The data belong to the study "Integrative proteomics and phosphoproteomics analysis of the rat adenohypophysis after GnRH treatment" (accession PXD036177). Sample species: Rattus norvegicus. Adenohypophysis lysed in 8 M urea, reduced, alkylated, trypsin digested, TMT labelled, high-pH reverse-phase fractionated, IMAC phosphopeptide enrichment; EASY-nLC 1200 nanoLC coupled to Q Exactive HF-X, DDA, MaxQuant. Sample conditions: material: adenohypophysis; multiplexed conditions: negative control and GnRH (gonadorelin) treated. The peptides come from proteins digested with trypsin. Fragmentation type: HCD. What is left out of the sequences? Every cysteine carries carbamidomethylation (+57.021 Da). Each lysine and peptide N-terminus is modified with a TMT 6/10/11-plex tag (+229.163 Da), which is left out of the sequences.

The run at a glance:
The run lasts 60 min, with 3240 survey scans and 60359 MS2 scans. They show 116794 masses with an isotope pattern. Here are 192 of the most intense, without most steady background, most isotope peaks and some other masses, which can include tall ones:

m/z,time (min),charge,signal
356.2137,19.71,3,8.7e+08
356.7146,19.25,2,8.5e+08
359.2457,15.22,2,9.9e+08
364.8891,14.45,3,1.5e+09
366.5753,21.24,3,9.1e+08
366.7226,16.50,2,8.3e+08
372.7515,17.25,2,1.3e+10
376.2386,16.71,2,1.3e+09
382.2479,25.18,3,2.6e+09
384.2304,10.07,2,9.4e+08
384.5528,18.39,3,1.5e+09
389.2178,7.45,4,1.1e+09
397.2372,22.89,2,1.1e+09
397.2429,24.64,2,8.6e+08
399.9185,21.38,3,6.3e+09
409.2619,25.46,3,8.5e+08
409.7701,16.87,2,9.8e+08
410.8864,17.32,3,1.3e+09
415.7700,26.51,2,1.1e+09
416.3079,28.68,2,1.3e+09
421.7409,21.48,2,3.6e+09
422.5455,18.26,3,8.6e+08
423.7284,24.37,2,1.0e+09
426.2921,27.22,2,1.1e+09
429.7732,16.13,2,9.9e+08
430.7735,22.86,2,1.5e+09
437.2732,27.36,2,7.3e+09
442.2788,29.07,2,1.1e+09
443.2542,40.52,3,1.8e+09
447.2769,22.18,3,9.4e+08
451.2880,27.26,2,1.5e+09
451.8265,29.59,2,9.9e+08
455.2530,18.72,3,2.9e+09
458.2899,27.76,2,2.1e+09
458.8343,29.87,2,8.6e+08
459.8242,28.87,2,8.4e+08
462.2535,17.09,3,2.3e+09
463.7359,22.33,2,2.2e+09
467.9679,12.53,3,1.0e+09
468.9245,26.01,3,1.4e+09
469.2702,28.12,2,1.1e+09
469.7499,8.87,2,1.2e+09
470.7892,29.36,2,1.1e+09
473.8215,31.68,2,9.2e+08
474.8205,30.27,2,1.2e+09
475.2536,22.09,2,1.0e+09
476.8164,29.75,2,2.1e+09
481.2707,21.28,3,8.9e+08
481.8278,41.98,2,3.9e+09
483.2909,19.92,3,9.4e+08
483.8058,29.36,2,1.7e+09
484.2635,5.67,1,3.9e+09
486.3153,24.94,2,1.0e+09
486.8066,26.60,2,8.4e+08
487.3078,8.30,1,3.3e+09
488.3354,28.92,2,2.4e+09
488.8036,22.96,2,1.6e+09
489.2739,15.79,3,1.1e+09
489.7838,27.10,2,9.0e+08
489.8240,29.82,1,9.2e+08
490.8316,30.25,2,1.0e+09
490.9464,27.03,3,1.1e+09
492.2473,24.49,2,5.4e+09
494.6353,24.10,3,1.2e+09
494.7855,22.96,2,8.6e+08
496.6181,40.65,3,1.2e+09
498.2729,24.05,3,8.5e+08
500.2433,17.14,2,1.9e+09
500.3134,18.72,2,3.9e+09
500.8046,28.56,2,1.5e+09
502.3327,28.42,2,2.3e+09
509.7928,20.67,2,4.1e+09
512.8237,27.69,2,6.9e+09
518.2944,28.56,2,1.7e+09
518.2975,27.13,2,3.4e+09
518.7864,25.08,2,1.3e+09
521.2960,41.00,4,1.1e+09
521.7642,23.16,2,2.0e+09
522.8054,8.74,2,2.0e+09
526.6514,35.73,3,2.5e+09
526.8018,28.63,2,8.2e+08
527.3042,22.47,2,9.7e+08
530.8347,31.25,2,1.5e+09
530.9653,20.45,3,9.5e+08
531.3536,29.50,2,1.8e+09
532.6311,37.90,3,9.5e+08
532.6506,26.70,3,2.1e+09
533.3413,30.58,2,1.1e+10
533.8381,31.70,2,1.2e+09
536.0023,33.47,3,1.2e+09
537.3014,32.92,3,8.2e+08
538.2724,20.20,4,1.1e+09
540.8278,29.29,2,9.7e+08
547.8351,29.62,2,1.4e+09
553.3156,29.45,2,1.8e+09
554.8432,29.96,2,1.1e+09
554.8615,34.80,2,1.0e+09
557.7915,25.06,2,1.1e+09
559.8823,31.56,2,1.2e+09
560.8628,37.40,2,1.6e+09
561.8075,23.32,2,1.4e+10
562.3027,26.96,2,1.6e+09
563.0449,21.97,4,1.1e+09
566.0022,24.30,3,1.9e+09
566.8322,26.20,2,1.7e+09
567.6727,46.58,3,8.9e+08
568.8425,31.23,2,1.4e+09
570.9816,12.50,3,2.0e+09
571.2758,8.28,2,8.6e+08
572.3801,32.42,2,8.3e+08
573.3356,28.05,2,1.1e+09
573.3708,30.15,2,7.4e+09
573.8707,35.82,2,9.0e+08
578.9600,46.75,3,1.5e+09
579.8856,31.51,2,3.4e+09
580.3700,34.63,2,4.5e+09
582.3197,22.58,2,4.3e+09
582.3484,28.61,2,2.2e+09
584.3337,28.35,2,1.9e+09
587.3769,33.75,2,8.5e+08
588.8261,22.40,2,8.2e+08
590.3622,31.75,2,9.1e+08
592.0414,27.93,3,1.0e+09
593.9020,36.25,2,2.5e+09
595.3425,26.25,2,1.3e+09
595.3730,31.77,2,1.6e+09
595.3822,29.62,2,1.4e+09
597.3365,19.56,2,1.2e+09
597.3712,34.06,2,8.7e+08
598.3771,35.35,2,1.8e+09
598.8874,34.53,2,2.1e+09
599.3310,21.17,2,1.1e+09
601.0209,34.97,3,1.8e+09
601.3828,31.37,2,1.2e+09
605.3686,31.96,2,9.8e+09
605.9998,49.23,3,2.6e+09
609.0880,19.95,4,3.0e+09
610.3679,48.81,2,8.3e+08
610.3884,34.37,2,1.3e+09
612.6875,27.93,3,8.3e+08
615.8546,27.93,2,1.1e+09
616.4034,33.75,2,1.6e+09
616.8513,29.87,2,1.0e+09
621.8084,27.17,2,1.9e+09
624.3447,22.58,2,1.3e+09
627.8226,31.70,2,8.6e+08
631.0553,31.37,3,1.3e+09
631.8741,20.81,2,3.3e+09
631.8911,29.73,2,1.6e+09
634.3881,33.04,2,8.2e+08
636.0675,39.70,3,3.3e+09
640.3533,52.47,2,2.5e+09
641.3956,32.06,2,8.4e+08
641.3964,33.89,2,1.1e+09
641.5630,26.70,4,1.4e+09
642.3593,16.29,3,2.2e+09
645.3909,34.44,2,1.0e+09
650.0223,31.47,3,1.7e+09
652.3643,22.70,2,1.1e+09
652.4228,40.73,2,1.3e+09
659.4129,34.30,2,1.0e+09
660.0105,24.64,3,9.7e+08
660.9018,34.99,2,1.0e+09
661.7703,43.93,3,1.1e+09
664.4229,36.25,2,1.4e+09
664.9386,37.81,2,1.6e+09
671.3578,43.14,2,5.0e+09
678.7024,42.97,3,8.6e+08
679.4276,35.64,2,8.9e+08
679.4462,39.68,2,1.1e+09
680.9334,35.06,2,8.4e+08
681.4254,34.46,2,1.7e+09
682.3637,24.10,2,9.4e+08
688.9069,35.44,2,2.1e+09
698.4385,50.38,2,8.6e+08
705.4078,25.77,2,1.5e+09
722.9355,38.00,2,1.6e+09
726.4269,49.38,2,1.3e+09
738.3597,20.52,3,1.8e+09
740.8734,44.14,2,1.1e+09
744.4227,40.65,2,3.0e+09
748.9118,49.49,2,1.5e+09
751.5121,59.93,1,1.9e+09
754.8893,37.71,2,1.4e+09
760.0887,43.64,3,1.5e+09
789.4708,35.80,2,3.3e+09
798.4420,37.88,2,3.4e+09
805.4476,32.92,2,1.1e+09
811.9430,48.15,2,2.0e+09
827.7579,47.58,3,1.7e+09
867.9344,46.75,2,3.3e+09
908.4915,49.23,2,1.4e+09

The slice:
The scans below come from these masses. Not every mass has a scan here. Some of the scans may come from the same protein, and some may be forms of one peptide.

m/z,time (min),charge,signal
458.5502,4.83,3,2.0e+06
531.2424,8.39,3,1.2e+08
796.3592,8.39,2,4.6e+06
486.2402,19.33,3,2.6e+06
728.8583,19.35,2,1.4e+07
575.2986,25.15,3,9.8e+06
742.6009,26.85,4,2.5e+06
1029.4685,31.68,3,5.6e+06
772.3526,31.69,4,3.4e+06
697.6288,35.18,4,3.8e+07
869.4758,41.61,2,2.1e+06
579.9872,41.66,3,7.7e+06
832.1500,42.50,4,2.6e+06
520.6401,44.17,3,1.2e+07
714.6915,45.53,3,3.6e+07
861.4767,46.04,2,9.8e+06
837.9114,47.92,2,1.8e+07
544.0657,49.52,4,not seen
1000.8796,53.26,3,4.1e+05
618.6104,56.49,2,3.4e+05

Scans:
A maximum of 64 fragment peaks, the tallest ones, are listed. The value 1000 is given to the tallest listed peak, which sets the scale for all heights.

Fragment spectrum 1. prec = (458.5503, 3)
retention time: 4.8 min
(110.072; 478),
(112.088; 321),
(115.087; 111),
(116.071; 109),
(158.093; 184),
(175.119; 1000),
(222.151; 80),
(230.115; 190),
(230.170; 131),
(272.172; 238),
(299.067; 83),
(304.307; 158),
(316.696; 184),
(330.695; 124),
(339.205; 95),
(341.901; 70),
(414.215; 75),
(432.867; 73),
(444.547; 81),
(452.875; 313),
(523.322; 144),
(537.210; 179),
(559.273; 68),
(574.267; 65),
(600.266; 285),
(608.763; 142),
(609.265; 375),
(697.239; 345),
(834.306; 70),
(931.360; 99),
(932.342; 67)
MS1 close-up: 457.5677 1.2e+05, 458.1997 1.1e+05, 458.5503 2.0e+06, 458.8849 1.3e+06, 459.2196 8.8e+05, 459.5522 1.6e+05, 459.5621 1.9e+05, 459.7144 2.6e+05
Explained peaks: {"H immonium": 110.07, "R-NH3 immonium": 112.09, "y1-NH3": 158.09, "y1": 175.12, "b2++": 222.15, "intact tag": 230.17, "b4-NH3++": 330.70, "b4++": 339.21, "precursor-NH3+++": 452.88, "b3-NH3": 523.32, "y4": 537.21, "b8++": 600.27, "y5": 697.24, "y6": 834.31, "y7": 931.36}
Candidates, best first:
1. GRPHCSCDR	0.95

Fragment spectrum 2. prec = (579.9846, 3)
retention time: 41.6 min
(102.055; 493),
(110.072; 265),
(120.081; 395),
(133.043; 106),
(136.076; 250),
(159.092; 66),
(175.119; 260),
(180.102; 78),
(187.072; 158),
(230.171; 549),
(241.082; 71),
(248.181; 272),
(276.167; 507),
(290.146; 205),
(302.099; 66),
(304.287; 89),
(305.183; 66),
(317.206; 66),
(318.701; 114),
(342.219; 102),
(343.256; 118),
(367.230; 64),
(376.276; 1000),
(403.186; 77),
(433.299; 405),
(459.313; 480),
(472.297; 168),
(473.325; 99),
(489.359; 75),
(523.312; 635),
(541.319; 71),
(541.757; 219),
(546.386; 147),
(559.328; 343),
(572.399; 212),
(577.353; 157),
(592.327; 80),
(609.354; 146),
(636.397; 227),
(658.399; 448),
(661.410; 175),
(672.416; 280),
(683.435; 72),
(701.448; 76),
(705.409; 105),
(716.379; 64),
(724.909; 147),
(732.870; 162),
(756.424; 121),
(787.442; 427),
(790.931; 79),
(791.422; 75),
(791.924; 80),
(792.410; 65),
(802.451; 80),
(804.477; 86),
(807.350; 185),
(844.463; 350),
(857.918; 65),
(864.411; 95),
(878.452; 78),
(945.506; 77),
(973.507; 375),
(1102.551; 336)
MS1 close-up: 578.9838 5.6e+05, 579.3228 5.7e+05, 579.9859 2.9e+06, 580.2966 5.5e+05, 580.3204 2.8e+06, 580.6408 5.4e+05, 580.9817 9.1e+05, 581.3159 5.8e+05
Explained peaks: {"E immonium": 102.06, "intact tag": 230.17, "internal-DGE": 302.10, "y3++": 318.70, "b1": 343.26, "y1": 376.28, "y2-CH4SO": 459.31, "b2": 472.30, "y2": 523.31, "b3-H2O": 541.32, "b3": 559.33, "y3-CH4SO": 572.40, "y3": 636.40, "b4": 672.42, "b5": 787.44, "b6": 844.46, "a7": 945.51, "b7": 973.51, "b8": 1102.55}
Candidates, best first:
1. LESLDGEELM(+15.99)K	0.99

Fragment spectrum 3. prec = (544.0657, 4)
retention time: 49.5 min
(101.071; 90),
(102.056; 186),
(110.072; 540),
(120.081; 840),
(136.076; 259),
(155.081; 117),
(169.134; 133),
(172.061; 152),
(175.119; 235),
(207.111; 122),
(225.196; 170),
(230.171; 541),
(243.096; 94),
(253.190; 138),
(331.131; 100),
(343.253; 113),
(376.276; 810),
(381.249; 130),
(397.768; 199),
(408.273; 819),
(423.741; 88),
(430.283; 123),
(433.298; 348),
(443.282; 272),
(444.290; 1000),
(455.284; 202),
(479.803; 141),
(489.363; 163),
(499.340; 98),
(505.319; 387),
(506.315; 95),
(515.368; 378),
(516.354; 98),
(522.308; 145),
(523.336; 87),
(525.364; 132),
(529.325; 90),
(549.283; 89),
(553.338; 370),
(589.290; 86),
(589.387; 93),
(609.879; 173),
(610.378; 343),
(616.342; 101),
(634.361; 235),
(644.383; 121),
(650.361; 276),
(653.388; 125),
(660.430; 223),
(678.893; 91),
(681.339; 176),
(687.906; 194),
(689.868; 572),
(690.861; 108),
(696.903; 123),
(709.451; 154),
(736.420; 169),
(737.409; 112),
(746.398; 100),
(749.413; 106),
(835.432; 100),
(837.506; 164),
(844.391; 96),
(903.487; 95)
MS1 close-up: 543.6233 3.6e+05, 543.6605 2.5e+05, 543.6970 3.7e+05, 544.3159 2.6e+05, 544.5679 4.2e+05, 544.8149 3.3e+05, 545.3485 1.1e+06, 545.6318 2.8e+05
Explained peaks: {"E immonium": 102.06, "F immonium": 120.08, "intact tag": 230.17, "y1": 376.28, "b4++": 479.80, "y2": 505.32, "b5++": 553.34, "b6++": 609.88, "y3": 634.36, "b8-H2O++": 687.91}
Candidates, best first:
1. KIEEFLSSFEEK	0.99

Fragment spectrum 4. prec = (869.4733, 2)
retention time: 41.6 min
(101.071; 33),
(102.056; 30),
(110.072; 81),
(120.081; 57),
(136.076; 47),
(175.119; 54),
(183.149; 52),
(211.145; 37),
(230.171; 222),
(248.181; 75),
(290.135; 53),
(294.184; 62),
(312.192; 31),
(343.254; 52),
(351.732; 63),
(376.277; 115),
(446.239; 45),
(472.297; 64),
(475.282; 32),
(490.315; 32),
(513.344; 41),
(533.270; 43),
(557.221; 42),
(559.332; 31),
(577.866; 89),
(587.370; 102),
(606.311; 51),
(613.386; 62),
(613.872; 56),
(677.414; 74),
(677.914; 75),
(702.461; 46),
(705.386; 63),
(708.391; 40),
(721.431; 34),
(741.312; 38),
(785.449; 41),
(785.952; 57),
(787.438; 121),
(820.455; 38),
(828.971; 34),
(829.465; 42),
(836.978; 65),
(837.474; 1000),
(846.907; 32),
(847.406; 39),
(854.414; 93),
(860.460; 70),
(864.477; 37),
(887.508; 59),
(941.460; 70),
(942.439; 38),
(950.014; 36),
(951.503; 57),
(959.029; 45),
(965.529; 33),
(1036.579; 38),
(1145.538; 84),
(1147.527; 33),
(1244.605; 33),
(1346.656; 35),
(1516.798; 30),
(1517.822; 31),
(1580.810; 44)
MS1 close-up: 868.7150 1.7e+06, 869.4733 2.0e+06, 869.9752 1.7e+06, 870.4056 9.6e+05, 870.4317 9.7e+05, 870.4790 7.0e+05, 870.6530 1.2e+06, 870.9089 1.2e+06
Same neutral mass as scan 2, in a different charge state and at about the same time. Shared peaks include that scan's b1, b2, b3, b5 and y1.
Explained peaks: {"E immonium": 102.06, "intact tag": 230.17, "b1": 343.25, "y1": 376.28, "b2": 472.30, "b3": 559.33, "b5": 787.44, "precursor-CH4SO++": 837.47, "precursor-H2O++": 860.46, "y6-CH4SO": 887.51, "y6": 951.50}
Candidates, best first:
1. LESLDGEELM(+15.99)K	0.90

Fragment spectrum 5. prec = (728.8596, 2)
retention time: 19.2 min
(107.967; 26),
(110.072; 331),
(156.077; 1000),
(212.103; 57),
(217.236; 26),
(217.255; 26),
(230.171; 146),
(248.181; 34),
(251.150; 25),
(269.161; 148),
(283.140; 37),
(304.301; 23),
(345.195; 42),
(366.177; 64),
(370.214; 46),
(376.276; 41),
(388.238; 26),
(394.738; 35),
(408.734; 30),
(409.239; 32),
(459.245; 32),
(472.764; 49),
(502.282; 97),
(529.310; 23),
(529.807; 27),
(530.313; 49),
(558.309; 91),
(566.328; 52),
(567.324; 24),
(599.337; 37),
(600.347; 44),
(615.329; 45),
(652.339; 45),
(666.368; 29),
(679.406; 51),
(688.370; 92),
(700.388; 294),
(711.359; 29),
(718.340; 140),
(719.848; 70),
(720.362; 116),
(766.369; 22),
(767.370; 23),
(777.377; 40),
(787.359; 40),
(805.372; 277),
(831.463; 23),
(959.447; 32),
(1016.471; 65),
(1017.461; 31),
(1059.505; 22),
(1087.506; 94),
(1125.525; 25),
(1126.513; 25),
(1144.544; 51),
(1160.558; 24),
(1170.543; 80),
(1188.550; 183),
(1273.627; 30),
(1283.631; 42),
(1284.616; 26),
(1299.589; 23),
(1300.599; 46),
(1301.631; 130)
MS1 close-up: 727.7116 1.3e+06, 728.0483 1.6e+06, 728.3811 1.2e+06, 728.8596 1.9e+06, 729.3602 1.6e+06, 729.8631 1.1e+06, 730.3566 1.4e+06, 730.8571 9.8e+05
Explained peaks: {"H immonium": 110.07, "y1": 156.08, "internal-PGG": 212.10, "intact tag": 230.17, "y2-H2O": 251.15, "y2": 269.16, "internal-PGGA": 283.14, "b1": 345.20, "y3": 370.21, "b2": 459.25, "a3": 530.31, "b3": 558.31, "y7": 652.34, "b4": 718.34, "precursor-H2O++": 719.85, "a5": 777.38, "b5-H2O": 787.36, "b5": 805.37, "b7": 959.45, "b8": 1016.47, "a9": 1059.51, "b9": 1087.51, "a10": 1160.56, "b10-H2O": 1170.54, "b10": 1188.55, "b11-H2O": 1283.63, "b11-NH3": 1284.62, "b11": 1301.63}
Candidates, best first:
1. DNVCSPGGATIH	0.99

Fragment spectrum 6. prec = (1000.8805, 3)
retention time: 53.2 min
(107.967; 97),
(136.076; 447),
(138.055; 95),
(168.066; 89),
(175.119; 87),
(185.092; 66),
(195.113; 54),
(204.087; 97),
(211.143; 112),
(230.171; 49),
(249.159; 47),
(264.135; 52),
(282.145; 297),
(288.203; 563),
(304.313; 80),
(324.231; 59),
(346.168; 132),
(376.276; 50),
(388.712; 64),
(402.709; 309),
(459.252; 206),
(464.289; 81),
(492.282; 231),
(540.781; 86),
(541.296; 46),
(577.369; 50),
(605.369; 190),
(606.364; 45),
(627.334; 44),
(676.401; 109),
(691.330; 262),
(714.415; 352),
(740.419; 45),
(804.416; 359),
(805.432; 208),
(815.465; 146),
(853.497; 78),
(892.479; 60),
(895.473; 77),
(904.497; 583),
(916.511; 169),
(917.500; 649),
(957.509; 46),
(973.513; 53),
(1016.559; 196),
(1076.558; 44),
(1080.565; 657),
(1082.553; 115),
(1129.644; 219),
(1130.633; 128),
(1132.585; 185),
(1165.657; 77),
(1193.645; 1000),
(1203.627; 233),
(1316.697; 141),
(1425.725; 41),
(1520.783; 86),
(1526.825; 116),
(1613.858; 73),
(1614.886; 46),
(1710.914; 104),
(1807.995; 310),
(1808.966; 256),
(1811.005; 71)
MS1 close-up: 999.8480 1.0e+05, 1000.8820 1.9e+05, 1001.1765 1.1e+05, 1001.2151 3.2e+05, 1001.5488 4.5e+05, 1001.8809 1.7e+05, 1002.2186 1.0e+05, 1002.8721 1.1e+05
Explained peaks: {"Y immonium": 136.08, "y1": 175.12, "internal-PS": 185.09, "internal-PP": 195.11, "internal-LP": 211.14, "intact tag": 230.17, "internal-PPS-H2O": 264.14, "internal-PPS": 282.15, "y2": 288.20, "internal-PLL": 324.23, "internal-PPSPL": 492.28, "internal-PPSPLL": 605.37, "b4-CH4SO": 627.33, "b4": 691.33, "y6": 714.42, "b5-CH4SO": 740.42, "b5": 804.42, "y7": 815.47, "b6-CH4SO": 853.50, "y17++": 904.50, "y8": 916.51, "b6": 917.50, "b7-CH4SO": 1016.56, "b7": 1080.57, "b8-CH4SO": 1129.64, "y10": 1132.59, "a8": 1165.66, "b8": 1193.65, "y11": 1203.63, "y12": 1316.70, "y14": 1526.83, "y15": 1613.86, "y16": 1710.91, "y17": 1808.00}
Candidates, best first:
1. EGM(+15.99)QLIYLPPSPLLAESTTPITDIR	0.99

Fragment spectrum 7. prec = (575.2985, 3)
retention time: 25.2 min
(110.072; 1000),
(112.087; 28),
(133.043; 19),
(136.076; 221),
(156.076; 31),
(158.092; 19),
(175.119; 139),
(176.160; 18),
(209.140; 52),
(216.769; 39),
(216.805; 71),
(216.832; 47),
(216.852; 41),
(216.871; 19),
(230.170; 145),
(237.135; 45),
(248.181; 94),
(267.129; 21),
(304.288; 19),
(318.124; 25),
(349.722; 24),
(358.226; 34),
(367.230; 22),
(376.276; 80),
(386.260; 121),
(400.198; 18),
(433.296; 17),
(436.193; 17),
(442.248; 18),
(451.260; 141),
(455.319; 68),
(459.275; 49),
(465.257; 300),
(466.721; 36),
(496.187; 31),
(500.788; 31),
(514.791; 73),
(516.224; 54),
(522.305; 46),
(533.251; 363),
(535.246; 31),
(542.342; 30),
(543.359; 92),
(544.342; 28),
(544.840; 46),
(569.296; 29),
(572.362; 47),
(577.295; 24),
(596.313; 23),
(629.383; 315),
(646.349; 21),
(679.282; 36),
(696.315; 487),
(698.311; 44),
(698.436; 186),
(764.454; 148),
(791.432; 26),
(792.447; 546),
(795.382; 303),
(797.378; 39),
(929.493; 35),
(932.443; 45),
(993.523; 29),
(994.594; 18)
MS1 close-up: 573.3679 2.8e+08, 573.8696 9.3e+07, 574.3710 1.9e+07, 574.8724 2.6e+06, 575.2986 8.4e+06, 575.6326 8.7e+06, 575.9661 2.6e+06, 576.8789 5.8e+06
Explained peaks: {"H immonium": 110.07, "R-NH3 immonium": 112.09, "C(cam) immonium": 133.04, "Y immonium": 136.08, "y1-NH3": 158.09, "y1": 175.12, "internal-HV-CO": 209.14, "intact tag": 230.17, "internal-HV": 237.14, "y4++": 267.13, "y2-NH3": 318.12, "b1": 358.23, "internal-YHV": 400.20, "y3": 436.19, "b2-NH3": 442.25, "b2": 459.28, "b6++": 465.26, "y7++": 466.72, "b7++": 514.79, "y4-NH3": 516.22, "y4": 533.25, "precursor-H2O+++": 569.30, "b3": 572.36, "b4": 629.38, "y5-NH3": 679.28, "y5": 696.32, "a5": 764.45, "b5": 792.45, "y6": 795.38, "y7": 932.44}
Candidates, best first:
1. QTLGYHVYPTCR	0.99

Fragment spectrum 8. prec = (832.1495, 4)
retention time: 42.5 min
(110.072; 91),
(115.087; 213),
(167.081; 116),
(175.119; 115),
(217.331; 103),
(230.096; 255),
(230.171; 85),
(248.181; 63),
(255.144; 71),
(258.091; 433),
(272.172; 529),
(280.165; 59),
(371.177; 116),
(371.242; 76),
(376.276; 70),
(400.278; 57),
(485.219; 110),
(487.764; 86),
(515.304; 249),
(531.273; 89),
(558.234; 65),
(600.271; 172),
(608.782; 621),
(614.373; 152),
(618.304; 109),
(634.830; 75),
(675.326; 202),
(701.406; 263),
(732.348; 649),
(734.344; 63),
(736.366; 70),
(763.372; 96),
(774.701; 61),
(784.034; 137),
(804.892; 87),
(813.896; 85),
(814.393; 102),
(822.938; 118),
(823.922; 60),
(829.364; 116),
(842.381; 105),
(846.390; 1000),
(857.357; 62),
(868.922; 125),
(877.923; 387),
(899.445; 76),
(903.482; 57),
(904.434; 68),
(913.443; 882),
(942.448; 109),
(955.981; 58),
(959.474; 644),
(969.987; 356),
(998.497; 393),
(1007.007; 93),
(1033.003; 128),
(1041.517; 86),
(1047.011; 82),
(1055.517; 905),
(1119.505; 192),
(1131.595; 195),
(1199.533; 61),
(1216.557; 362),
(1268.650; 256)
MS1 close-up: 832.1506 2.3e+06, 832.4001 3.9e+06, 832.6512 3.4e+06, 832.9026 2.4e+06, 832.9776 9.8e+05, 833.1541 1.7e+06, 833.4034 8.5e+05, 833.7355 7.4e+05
Explained peaks: {"H immonium": 110.07, "y1": 175.12, "internal-PC-CO": 230.10, "intact tag": 230.17, "y2-NH3": 255.14, "internal-PC": 258.09, "y2": 272.17, "internal-PCL": 371.18, "y3": 371.24, "b2": 400.28, "internal-NPCL": 485.22, "b3": 515.30, "y4": 531.27, "internal-PCTQA": 558.23, "y11-NH3++": 600.27, "y11++": 608.78, "b4": 614.37, "y5": 618.30, "b10++": 634.83, "y6": 675.33, "b5": 701.41, "y7": 732.35, "b12++": 763.37, "b13-H2O++": 804.89, "b13++": 813.90, "b13++ isotope": 814.39, "y8-NH3": 829.36, "y8": 846.39, "b14-H2O++": 868.92, "b14++": 877.92, "b15-H2O++": 904.43, "b15++": 913.44, "y9-NH3": 942.45, "y9": 959.47, "b16++": 969.99, "b17++": 998.50, "b18-NH3++": 1047.01, "b18++": 1055.52, "y10": 1119.51, "b9": 1131.60, "y11-NH3": 1199.53, "y11": 1216.56, "b10": 1268.65}
Candidates, best first:
1. AVDVSPFADHPCTQALGNPCLNGGSCVPR	0.99

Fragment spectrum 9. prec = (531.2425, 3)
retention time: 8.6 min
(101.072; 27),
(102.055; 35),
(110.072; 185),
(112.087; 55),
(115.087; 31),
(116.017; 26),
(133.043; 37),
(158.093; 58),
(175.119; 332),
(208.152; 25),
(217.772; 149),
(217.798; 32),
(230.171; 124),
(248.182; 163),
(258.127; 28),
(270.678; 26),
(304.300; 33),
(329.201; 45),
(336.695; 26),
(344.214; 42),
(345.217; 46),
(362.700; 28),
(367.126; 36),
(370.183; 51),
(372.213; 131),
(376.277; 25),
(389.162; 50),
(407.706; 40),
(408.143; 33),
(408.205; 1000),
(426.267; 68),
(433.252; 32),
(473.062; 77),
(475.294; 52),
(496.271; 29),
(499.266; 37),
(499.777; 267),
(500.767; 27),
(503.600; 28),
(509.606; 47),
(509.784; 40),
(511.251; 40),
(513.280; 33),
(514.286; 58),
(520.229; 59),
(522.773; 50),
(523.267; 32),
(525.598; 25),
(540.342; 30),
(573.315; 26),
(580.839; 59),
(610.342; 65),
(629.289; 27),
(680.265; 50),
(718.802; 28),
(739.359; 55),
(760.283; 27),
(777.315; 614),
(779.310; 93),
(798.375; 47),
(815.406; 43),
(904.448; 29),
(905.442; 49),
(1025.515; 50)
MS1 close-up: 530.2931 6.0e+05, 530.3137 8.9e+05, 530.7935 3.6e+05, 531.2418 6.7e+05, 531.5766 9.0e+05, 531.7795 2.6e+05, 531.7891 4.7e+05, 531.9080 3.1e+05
Explained peaks: {"Q immonium": 101.07, "R-NH3 immonium": 112.09, "C(cam) immonium": 133.04, "y1-NH3": 158.09, "y1": 175.12, "intact tag": 230.17, "b3++": 270.68, "y6++": 389.16, "b5++": 408.21, "b2-NH3": 426.27, "y4": 520.23, "b3": 540.34, "b9++": 629.29, "y5": 680.27, "y6-NH3": 760.28, "y6": 777.32, "b5-NH3": 798.38, "b5": 815.41}
Candidates, best first:
1. RGPCDPCGQCR	0.99

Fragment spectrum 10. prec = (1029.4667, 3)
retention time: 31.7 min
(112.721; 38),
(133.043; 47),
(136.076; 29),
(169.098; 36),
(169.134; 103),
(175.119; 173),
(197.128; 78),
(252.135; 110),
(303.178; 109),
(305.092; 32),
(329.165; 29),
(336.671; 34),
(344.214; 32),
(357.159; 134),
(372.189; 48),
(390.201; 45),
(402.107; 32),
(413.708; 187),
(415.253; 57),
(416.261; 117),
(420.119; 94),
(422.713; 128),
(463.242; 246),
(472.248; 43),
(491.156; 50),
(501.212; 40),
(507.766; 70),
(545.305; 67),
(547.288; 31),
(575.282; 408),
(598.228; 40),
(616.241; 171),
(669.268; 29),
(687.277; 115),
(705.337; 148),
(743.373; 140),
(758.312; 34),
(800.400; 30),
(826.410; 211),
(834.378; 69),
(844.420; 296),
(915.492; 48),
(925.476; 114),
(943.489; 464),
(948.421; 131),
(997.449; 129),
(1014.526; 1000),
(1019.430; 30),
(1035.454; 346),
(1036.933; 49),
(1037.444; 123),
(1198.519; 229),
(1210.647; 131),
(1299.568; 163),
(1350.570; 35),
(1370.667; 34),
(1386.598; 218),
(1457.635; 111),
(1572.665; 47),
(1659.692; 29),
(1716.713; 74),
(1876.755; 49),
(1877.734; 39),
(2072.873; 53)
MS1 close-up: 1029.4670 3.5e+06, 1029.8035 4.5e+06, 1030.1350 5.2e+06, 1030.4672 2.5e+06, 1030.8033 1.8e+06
Explained peaks: {"C(cam) immonium": 133.04, "Y immonium": 136.08, "internal-PA": 169.10, "internal-PV-CO": 169.13, "y1": 175.12, "internal-PV": 197.13, "y2": 303.18, "internal-CGS": 305.09, "b1": 344.21, "internal-PVC": 357.16, "b2": 415.25, "y3": 416.26, "internal-CGSD": 420.12, "internal-SNEC": 491.16, "internal-PVCGS": 501.21, "y4": 545.31, "a3": 547.29, "b3": 575.28, "internal-PVCGSD": 616.24, "y5": 705.34, "b5": 743.37, "b6-H2O": 826.41, "y6": 834.38, "b6": 844.42, "a7": 915.49, "b7-H2O": 925.48, "b7": 943.49, "y7": 948.42, "b8": 1014.53, "y8": 1035.45, "y18++": 1036.93, "y9": 1198.52, "b10": 1210.65, "y10": 1299.57, "b11": 1370.67, "y11": 1386.60, "y12": 1457.64, "y13": 1572.67, "y14": 1659.69, "y15": 1716.71, "y16": 1876.76, "y18": 2072.87}
Candidates, best first:
1. NACPATVAPVCGSDASTYSNECELQR	0.99

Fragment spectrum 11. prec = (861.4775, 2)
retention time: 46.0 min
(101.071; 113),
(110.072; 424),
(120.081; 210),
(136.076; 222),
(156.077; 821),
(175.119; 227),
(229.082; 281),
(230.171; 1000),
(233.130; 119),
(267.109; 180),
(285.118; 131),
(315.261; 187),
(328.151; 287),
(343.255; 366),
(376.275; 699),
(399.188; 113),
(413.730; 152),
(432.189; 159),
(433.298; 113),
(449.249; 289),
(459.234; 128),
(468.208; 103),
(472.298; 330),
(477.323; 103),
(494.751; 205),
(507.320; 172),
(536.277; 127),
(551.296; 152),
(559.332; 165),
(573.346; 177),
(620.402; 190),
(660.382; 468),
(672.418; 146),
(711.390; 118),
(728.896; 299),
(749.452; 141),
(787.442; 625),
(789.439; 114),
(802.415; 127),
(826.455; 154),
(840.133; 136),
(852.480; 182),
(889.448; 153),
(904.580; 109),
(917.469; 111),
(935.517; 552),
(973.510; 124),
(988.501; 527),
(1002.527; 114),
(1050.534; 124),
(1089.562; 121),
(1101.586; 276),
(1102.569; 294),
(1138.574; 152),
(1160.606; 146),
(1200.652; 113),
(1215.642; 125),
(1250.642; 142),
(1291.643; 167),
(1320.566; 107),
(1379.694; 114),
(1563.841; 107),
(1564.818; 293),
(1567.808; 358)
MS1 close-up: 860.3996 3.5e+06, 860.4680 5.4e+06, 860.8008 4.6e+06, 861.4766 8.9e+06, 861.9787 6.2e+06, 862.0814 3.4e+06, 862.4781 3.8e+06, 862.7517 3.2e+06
Relative to scan 2, this peptide measures about 15.99 Da lighter. Shared peaks include that scan's b1, b2, b3, b4, b5, b7 and y1. Moved by the same mass: that scan's y2 to 507.32, y3 to 620.40.
Explained peaks: {"intact tag": 230.17, "a1": 315.26, "b1": 343.26, "y1": 376.28, "b2": 472.30, "y2": 507.32, "b3": 559.33, "y3": 620.40, "b4": 672.42, "y4": 749.45, "b5": 787.44, "b6-H2O": 826.46, "precursor-H2O++": 852.48, "y6": 935.52, "b7": 973.51, "y7": 1050.53, "b9": 1215.64, "y9": 1250.64, "y10": 1379.69}
Candidates, best first:
1. LESLDGEELMK	0.99

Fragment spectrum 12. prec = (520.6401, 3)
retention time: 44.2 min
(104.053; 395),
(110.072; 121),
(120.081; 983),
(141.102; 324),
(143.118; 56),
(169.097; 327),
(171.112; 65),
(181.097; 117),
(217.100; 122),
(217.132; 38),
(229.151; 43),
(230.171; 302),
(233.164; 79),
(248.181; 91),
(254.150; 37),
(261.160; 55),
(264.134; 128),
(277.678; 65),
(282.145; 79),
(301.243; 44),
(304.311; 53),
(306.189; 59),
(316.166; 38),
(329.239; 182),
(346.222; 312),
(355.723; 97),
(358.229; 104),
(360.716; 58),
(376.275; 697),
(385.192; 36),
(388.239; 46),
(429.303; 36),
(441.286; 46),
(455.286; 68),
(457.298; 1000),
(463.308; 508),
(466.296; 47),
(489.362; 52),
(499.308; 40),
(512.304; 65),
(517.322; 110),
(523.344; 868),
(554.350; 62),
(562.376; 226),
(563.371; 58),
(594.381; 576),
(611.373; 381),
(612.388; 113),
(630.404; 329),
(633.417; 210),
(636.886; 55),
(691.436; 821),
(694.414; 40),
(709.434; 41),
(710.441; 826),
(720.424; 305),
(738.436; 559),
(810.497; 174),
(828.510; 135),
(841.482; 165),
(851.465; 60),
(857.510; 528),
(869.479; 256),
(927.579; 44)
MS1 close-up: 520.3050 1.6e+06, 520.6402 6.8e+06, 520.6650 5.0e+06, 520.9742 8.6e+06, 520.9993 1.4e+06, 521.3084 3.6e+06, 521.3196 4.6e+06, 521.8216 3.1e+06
Explained peaks: {"M immonium": 104.05, "F immonium": 120.08, "internal-PA-CO": 141.10, "internal-PA": 169.10, "intact tag": 230.17, "internal-PPS-H2O": 264.13, "internal-PPS": 282.15, "a1": 301.24, "internal-PAF": 316.17, "b1": 329.24, "y4++": 346.22, "y1": 376.28, "a2": 429.30, "b2": 457.30, "y2": 523.34, "b3": 554.35, "y3": 594.38, "y4": 691.44, "a5": 710.44, "b5-H2O": 720.42, "b5": 738.44, "a6": 841.48, "b6-H2O": 851.47, "b6": 869.48}
Candidates, best first:
1. VQPPSMPAFK	0.99

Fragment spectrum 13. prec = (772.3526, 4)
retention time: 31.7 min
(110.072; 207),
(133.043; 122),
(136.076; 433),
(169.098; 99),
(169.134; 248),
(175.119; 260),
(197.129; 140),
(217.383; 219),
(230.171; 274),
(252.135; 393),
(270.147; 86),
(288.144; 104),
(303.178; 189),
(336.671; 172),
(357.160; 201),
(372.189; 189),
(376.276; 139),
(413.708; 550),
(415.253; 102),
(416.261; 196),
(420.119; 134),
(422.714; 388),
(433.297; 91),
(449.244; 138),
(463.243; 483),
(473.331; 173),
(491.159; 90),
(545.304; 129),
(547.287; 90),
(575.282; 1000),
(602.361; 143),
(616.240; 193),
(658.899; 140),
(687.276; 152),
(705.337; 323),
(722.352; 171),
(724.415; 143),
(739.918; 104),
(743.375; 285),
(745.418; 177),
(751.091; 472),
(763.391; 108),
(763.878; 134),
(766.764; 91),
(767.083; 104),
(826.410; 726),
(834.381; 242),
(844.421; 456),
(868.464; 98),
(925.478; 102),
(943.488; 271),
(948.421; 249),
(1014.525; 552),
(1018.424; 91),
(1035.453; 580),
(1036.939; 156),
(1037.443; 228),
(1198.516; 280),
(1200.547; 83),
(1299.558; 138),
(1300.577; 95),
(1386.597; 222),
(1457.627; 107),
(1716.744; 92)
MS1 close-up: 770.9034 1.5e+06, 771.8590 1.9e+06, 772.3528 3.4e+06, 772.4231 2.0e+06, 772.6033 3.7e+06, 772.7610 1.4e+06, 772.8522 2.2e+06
Same neutral mass as scan 10, in a different charge state and at about the same time. Shared peaks include scan 10's y6, y7, y8, y9, y10, y11, y12 and y18++.
Explained peaks: {"C(cam) immonium": 133.04, "Y immonium": 136.08, "internal-PA": 169.10, "internal-PV-CO": 169.13, "y1": 175.12, "internal-PV": 197.13, "intact tag": 230.17, "internal-PAT-H2O": 252.14, "internal-PAT": 270.15, "y2": 303.18, "internal-PVC": 357.16, "b2": 415.25, "y3": 416.26, "internal-CGSD": 420.12, "internal-SNEC": 491.16, "y4": 545.30, "a3": 547.29, "b3": 575.28, "internal-PVCGSD": 616.24, "y5": 705.34, "b5": 743.38, "b6-H2O": 826.41, "y6": 834.38, "b6": 844.42, "b7-H2O": 925.48, "b7": 943.49, "y7": 948.42, "b8": 1014.53, "y8-NH3": 1018.42, "y8": 1035.45, "y18++": 1036.94, "y18++ isotope": 1037.44, "y9": 1198.52, "y10": 1299.56, "y11": 1386.60, "y12": 1457.63}
Candidates, best first:
1. NACPATVAPVCGSDASTYSNECELQR	0.99

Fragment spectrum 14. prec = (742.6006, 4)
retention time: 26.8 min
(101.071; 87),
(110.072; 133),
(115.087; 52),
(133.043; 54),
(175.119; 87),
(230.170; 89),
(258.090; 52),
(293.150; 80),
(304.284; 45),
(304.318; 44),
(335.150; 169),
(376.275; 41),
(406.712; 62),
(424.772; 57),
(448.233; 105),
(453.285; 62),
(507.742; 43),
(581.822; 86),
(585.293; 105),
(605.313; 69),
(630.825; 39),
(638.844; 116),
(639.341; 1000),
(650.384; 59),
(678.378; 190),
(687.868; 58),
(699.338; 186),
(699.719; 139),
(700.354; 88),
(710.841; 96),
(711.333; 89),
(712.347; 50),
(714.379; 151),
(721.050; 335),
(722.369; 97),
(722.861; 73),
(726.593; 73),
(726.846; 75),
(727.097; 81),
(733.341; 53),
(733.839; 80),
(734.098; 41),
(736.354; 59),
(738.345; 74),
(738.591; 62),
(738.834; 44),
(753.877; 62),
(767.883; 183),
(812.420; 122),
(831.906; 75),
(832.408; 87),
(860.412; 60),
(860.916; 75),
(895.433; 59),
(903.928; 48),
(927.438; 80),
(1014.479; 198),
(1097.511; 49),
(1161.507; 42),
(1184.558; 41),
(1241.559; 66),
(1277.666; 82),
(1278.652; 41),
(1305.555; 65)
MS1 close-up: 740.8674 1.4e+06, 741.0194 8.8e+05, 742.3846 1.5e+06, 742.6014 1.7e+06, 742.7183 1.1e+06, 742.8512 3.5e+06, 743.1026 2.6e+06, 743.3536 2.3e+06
Explained peaks: {"Q immonium": 101.07, "H immonium": 110.07, "C(cam) immonium": 133.04, "y1": 175.12, "intact tag": 230.17, "internal-PC": 258.09, "y4++": 293.15, "y2": 335.15, "y6++": 406.71, "b3++": 424.77, "y3": 448.23, "b4++": 453.29, "y8++": 507.74, "b6++": 581.82, "y4": 585.29, "b7-NH3++": 630.83, "b7++": 639.34, "b8++": 687.87, "y5": 699.34, "precursor-CH4SO++++": 726.59, "precursor-CH4SO++++ isotope": 726.85, "precursor-CH4SO++++ 2nd isotope": 727.10, "precursor-NH3++++": 738.35, "precursor-NH3++++ isotope": 738.59, "b9++": 767.88, "y6": 812.42, "b10++": 831.91, "b10++ isotope": 832.41, "b11++": 860.41, "b11++ isotope": 860.92, "b12-NH3++": 895.43, "b12++": 903.93, "y7": 927.44, "y8": 1014.48, "y9-CH4SO": 1097.51, "y9": 1161.51, "y11-CH4SO": 1241.56, "b7": 1277.67, "y11": 1305.56}
Candidates, best first:
1. KFNGPCDPCQGSM(+15.99)SDLNHICR	0.99

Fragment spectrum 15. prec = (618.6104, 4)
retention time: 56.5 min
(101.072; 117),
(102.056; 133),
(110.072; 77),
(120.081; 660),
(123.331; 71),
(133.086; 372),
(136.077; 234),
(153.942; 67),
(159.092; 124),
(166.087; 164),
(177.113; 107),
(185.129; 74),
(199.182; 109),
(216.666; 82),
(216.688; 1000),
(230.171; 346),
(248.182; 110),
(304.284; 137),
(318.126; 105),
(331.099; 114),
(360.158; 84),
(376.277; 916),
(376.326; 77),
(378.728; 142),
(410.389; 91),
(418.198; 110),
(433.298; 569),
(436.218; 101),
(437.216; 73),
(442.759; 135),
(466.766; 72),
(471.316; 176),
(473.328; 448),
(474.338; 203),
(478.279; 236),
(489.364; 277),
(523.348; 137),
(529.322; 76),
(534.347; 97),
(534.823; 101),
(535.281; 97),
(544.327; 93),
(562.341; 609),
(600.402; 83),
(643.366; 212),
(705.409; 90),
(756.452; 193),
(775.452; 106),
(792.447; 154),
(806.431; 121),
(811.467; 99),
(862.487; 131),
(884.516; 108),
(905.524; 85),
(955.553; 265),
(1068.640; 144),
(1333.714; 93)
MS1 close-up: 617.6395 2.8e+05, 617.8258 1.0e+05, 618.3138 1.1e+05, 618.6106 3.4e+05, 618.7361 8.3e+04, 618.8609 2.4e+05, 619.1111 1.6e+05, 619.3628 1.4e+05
Explained peaks: {"Q immonium": 101.07, "E immonium": 102.06, "intact tag": 230.17, "y1": 376.28, "y2": 433.30, "b2": 471.32, "y3-H2O": 544.33, "y3": 562.34, "b4": 643.37, "b5": 756.45, "y5": 775.45, "y6": 862.49, "b6": 884.52, "b7": 955.55, "b8": 1068.64}
Candidates, best first:
1. LQN(+0.98)GLQALLISDLSNVEGK	0.98

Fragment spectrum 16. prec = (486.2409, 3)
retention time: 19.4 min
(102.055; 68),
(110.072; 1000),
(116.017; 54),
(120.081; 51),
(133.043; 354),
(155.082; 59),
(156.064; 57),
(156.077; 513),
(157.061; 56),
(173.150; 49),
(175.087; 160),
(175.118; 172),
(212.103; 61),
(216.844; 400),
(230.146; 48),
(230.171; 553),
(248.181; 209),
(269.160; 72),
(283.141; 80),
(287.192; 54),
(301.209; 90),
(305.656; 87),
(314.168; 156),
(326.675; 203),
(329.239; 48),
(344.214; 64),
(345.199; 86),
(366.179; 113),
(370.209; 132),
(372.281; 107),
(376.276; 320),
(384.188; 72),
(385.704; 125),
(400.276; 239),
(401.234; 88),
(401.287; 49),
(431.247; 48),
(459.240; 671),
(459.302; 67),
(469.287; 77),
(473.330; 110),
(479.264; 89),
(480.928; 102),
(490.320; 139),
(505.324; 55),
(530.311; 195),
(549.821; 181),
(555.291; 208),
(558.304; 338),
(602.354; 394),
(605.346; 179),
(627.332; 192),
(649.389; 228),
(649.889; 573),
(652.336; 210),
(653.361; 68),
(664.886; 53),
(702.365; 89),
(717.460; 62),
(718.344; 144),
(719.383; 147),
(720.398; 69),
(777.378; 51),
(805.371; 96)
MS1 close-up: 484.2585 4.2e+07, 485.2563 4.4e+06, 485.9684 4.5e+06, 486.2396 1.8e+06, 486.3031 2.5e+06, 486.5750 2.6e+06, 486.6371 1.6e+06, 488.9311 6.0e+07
The same neutral mass as scan 5, in a different charge state and at about the same time. Shared peaks include scan 5's b2, b3, b4, b5, y1, y2, y3 and y7.
Explained peaks: {"H immonium": 110.07, "C(cam) immonium": 133.04, "y1": 156.08, "internal-PGG": 212.10, "intact tag": 230.17, "y2": 269.16, "internal-PGGA": 283.14, "y7++": 326.68, "b1": 345.20, "y3": 370.21, "internal-PGGAT": 384.19, "a2": 431.25, "b2": 459.24, "a3": 530.31, "y6": 555.29, "b3": 558.30, "y7": 652.34, "b4": 718.34, "a5": 777.38, "b5": 805.37}
Candidates, best first:
1. DNVCSPGGATIH	0.99

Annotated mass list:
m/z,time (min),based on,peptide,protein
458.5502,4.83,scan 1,GRPHCSCDR,Agrn
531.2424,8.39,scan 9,RGPCDPCGQCR,Agrn
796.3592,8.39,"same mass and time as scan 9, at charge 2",RGPCDPCGQCR,Agrn
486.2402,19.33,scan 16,DNVCSPGGATIH,Pycr2
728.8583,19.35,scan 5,DNVCSPGGATIH,Pycr2
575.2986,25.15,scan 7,QTLGYHVYPTCR,Nrdc
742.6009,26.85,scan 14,KFNGPCDPCQGSM(+15.99)SDLNHICR,Agrn
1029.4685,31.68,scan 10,NACPATVAPVCGSDASTYSNECELQR,Agrn
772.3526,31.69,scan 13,NACPATVAPVCGSDASTYSNECELQR,Agrn
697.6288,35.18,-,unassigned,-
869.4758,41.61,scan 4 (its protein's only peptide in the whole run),LESLDGEELM(+15.99)K,Armh3 (rests on one peptide)
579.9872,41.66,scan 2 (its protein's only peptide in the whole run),LESLDGEELM(+15.99)K,Armh3 (rests on one peptide)
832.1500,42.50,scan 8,AVDVSPFADHPCTQALGNPCLNGGSCVPR,Agrn
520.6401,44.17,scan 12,VQPPSMPAFK,Agrn
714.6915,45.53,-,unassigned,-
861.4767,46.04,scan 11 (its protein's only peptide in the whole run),LESLDGEELMK,Armh3 (rests on one peptide)
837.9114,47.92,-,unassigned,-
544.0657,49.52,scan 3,KIEEFLSSFEEK,Nrdc
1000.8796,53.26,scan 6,EGM(+15.99)QLIYLPPSPLLAESTTPITDIR,Nrdc
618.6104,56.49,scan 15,LQN(+0.98)GLQALLISDLSNVEGK,Nrdc

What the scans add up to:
- Scans 1, 8, 9, 10, 12, 13 and 14: 6 peptides of Agrin (Agrn, P25304). These scans cover residues 95-120, 207-227, 305-313, 426-436, 1260-1269 and 1702-1730 of its 1959 residues.
- Scans 3, 6, 7 and 15: 4 peptides of Nardilysin (Nrdc, P47245). These scans cover residues 115-133, 967-978, 1005-1016 and 1121-1145 of its 1161 residues.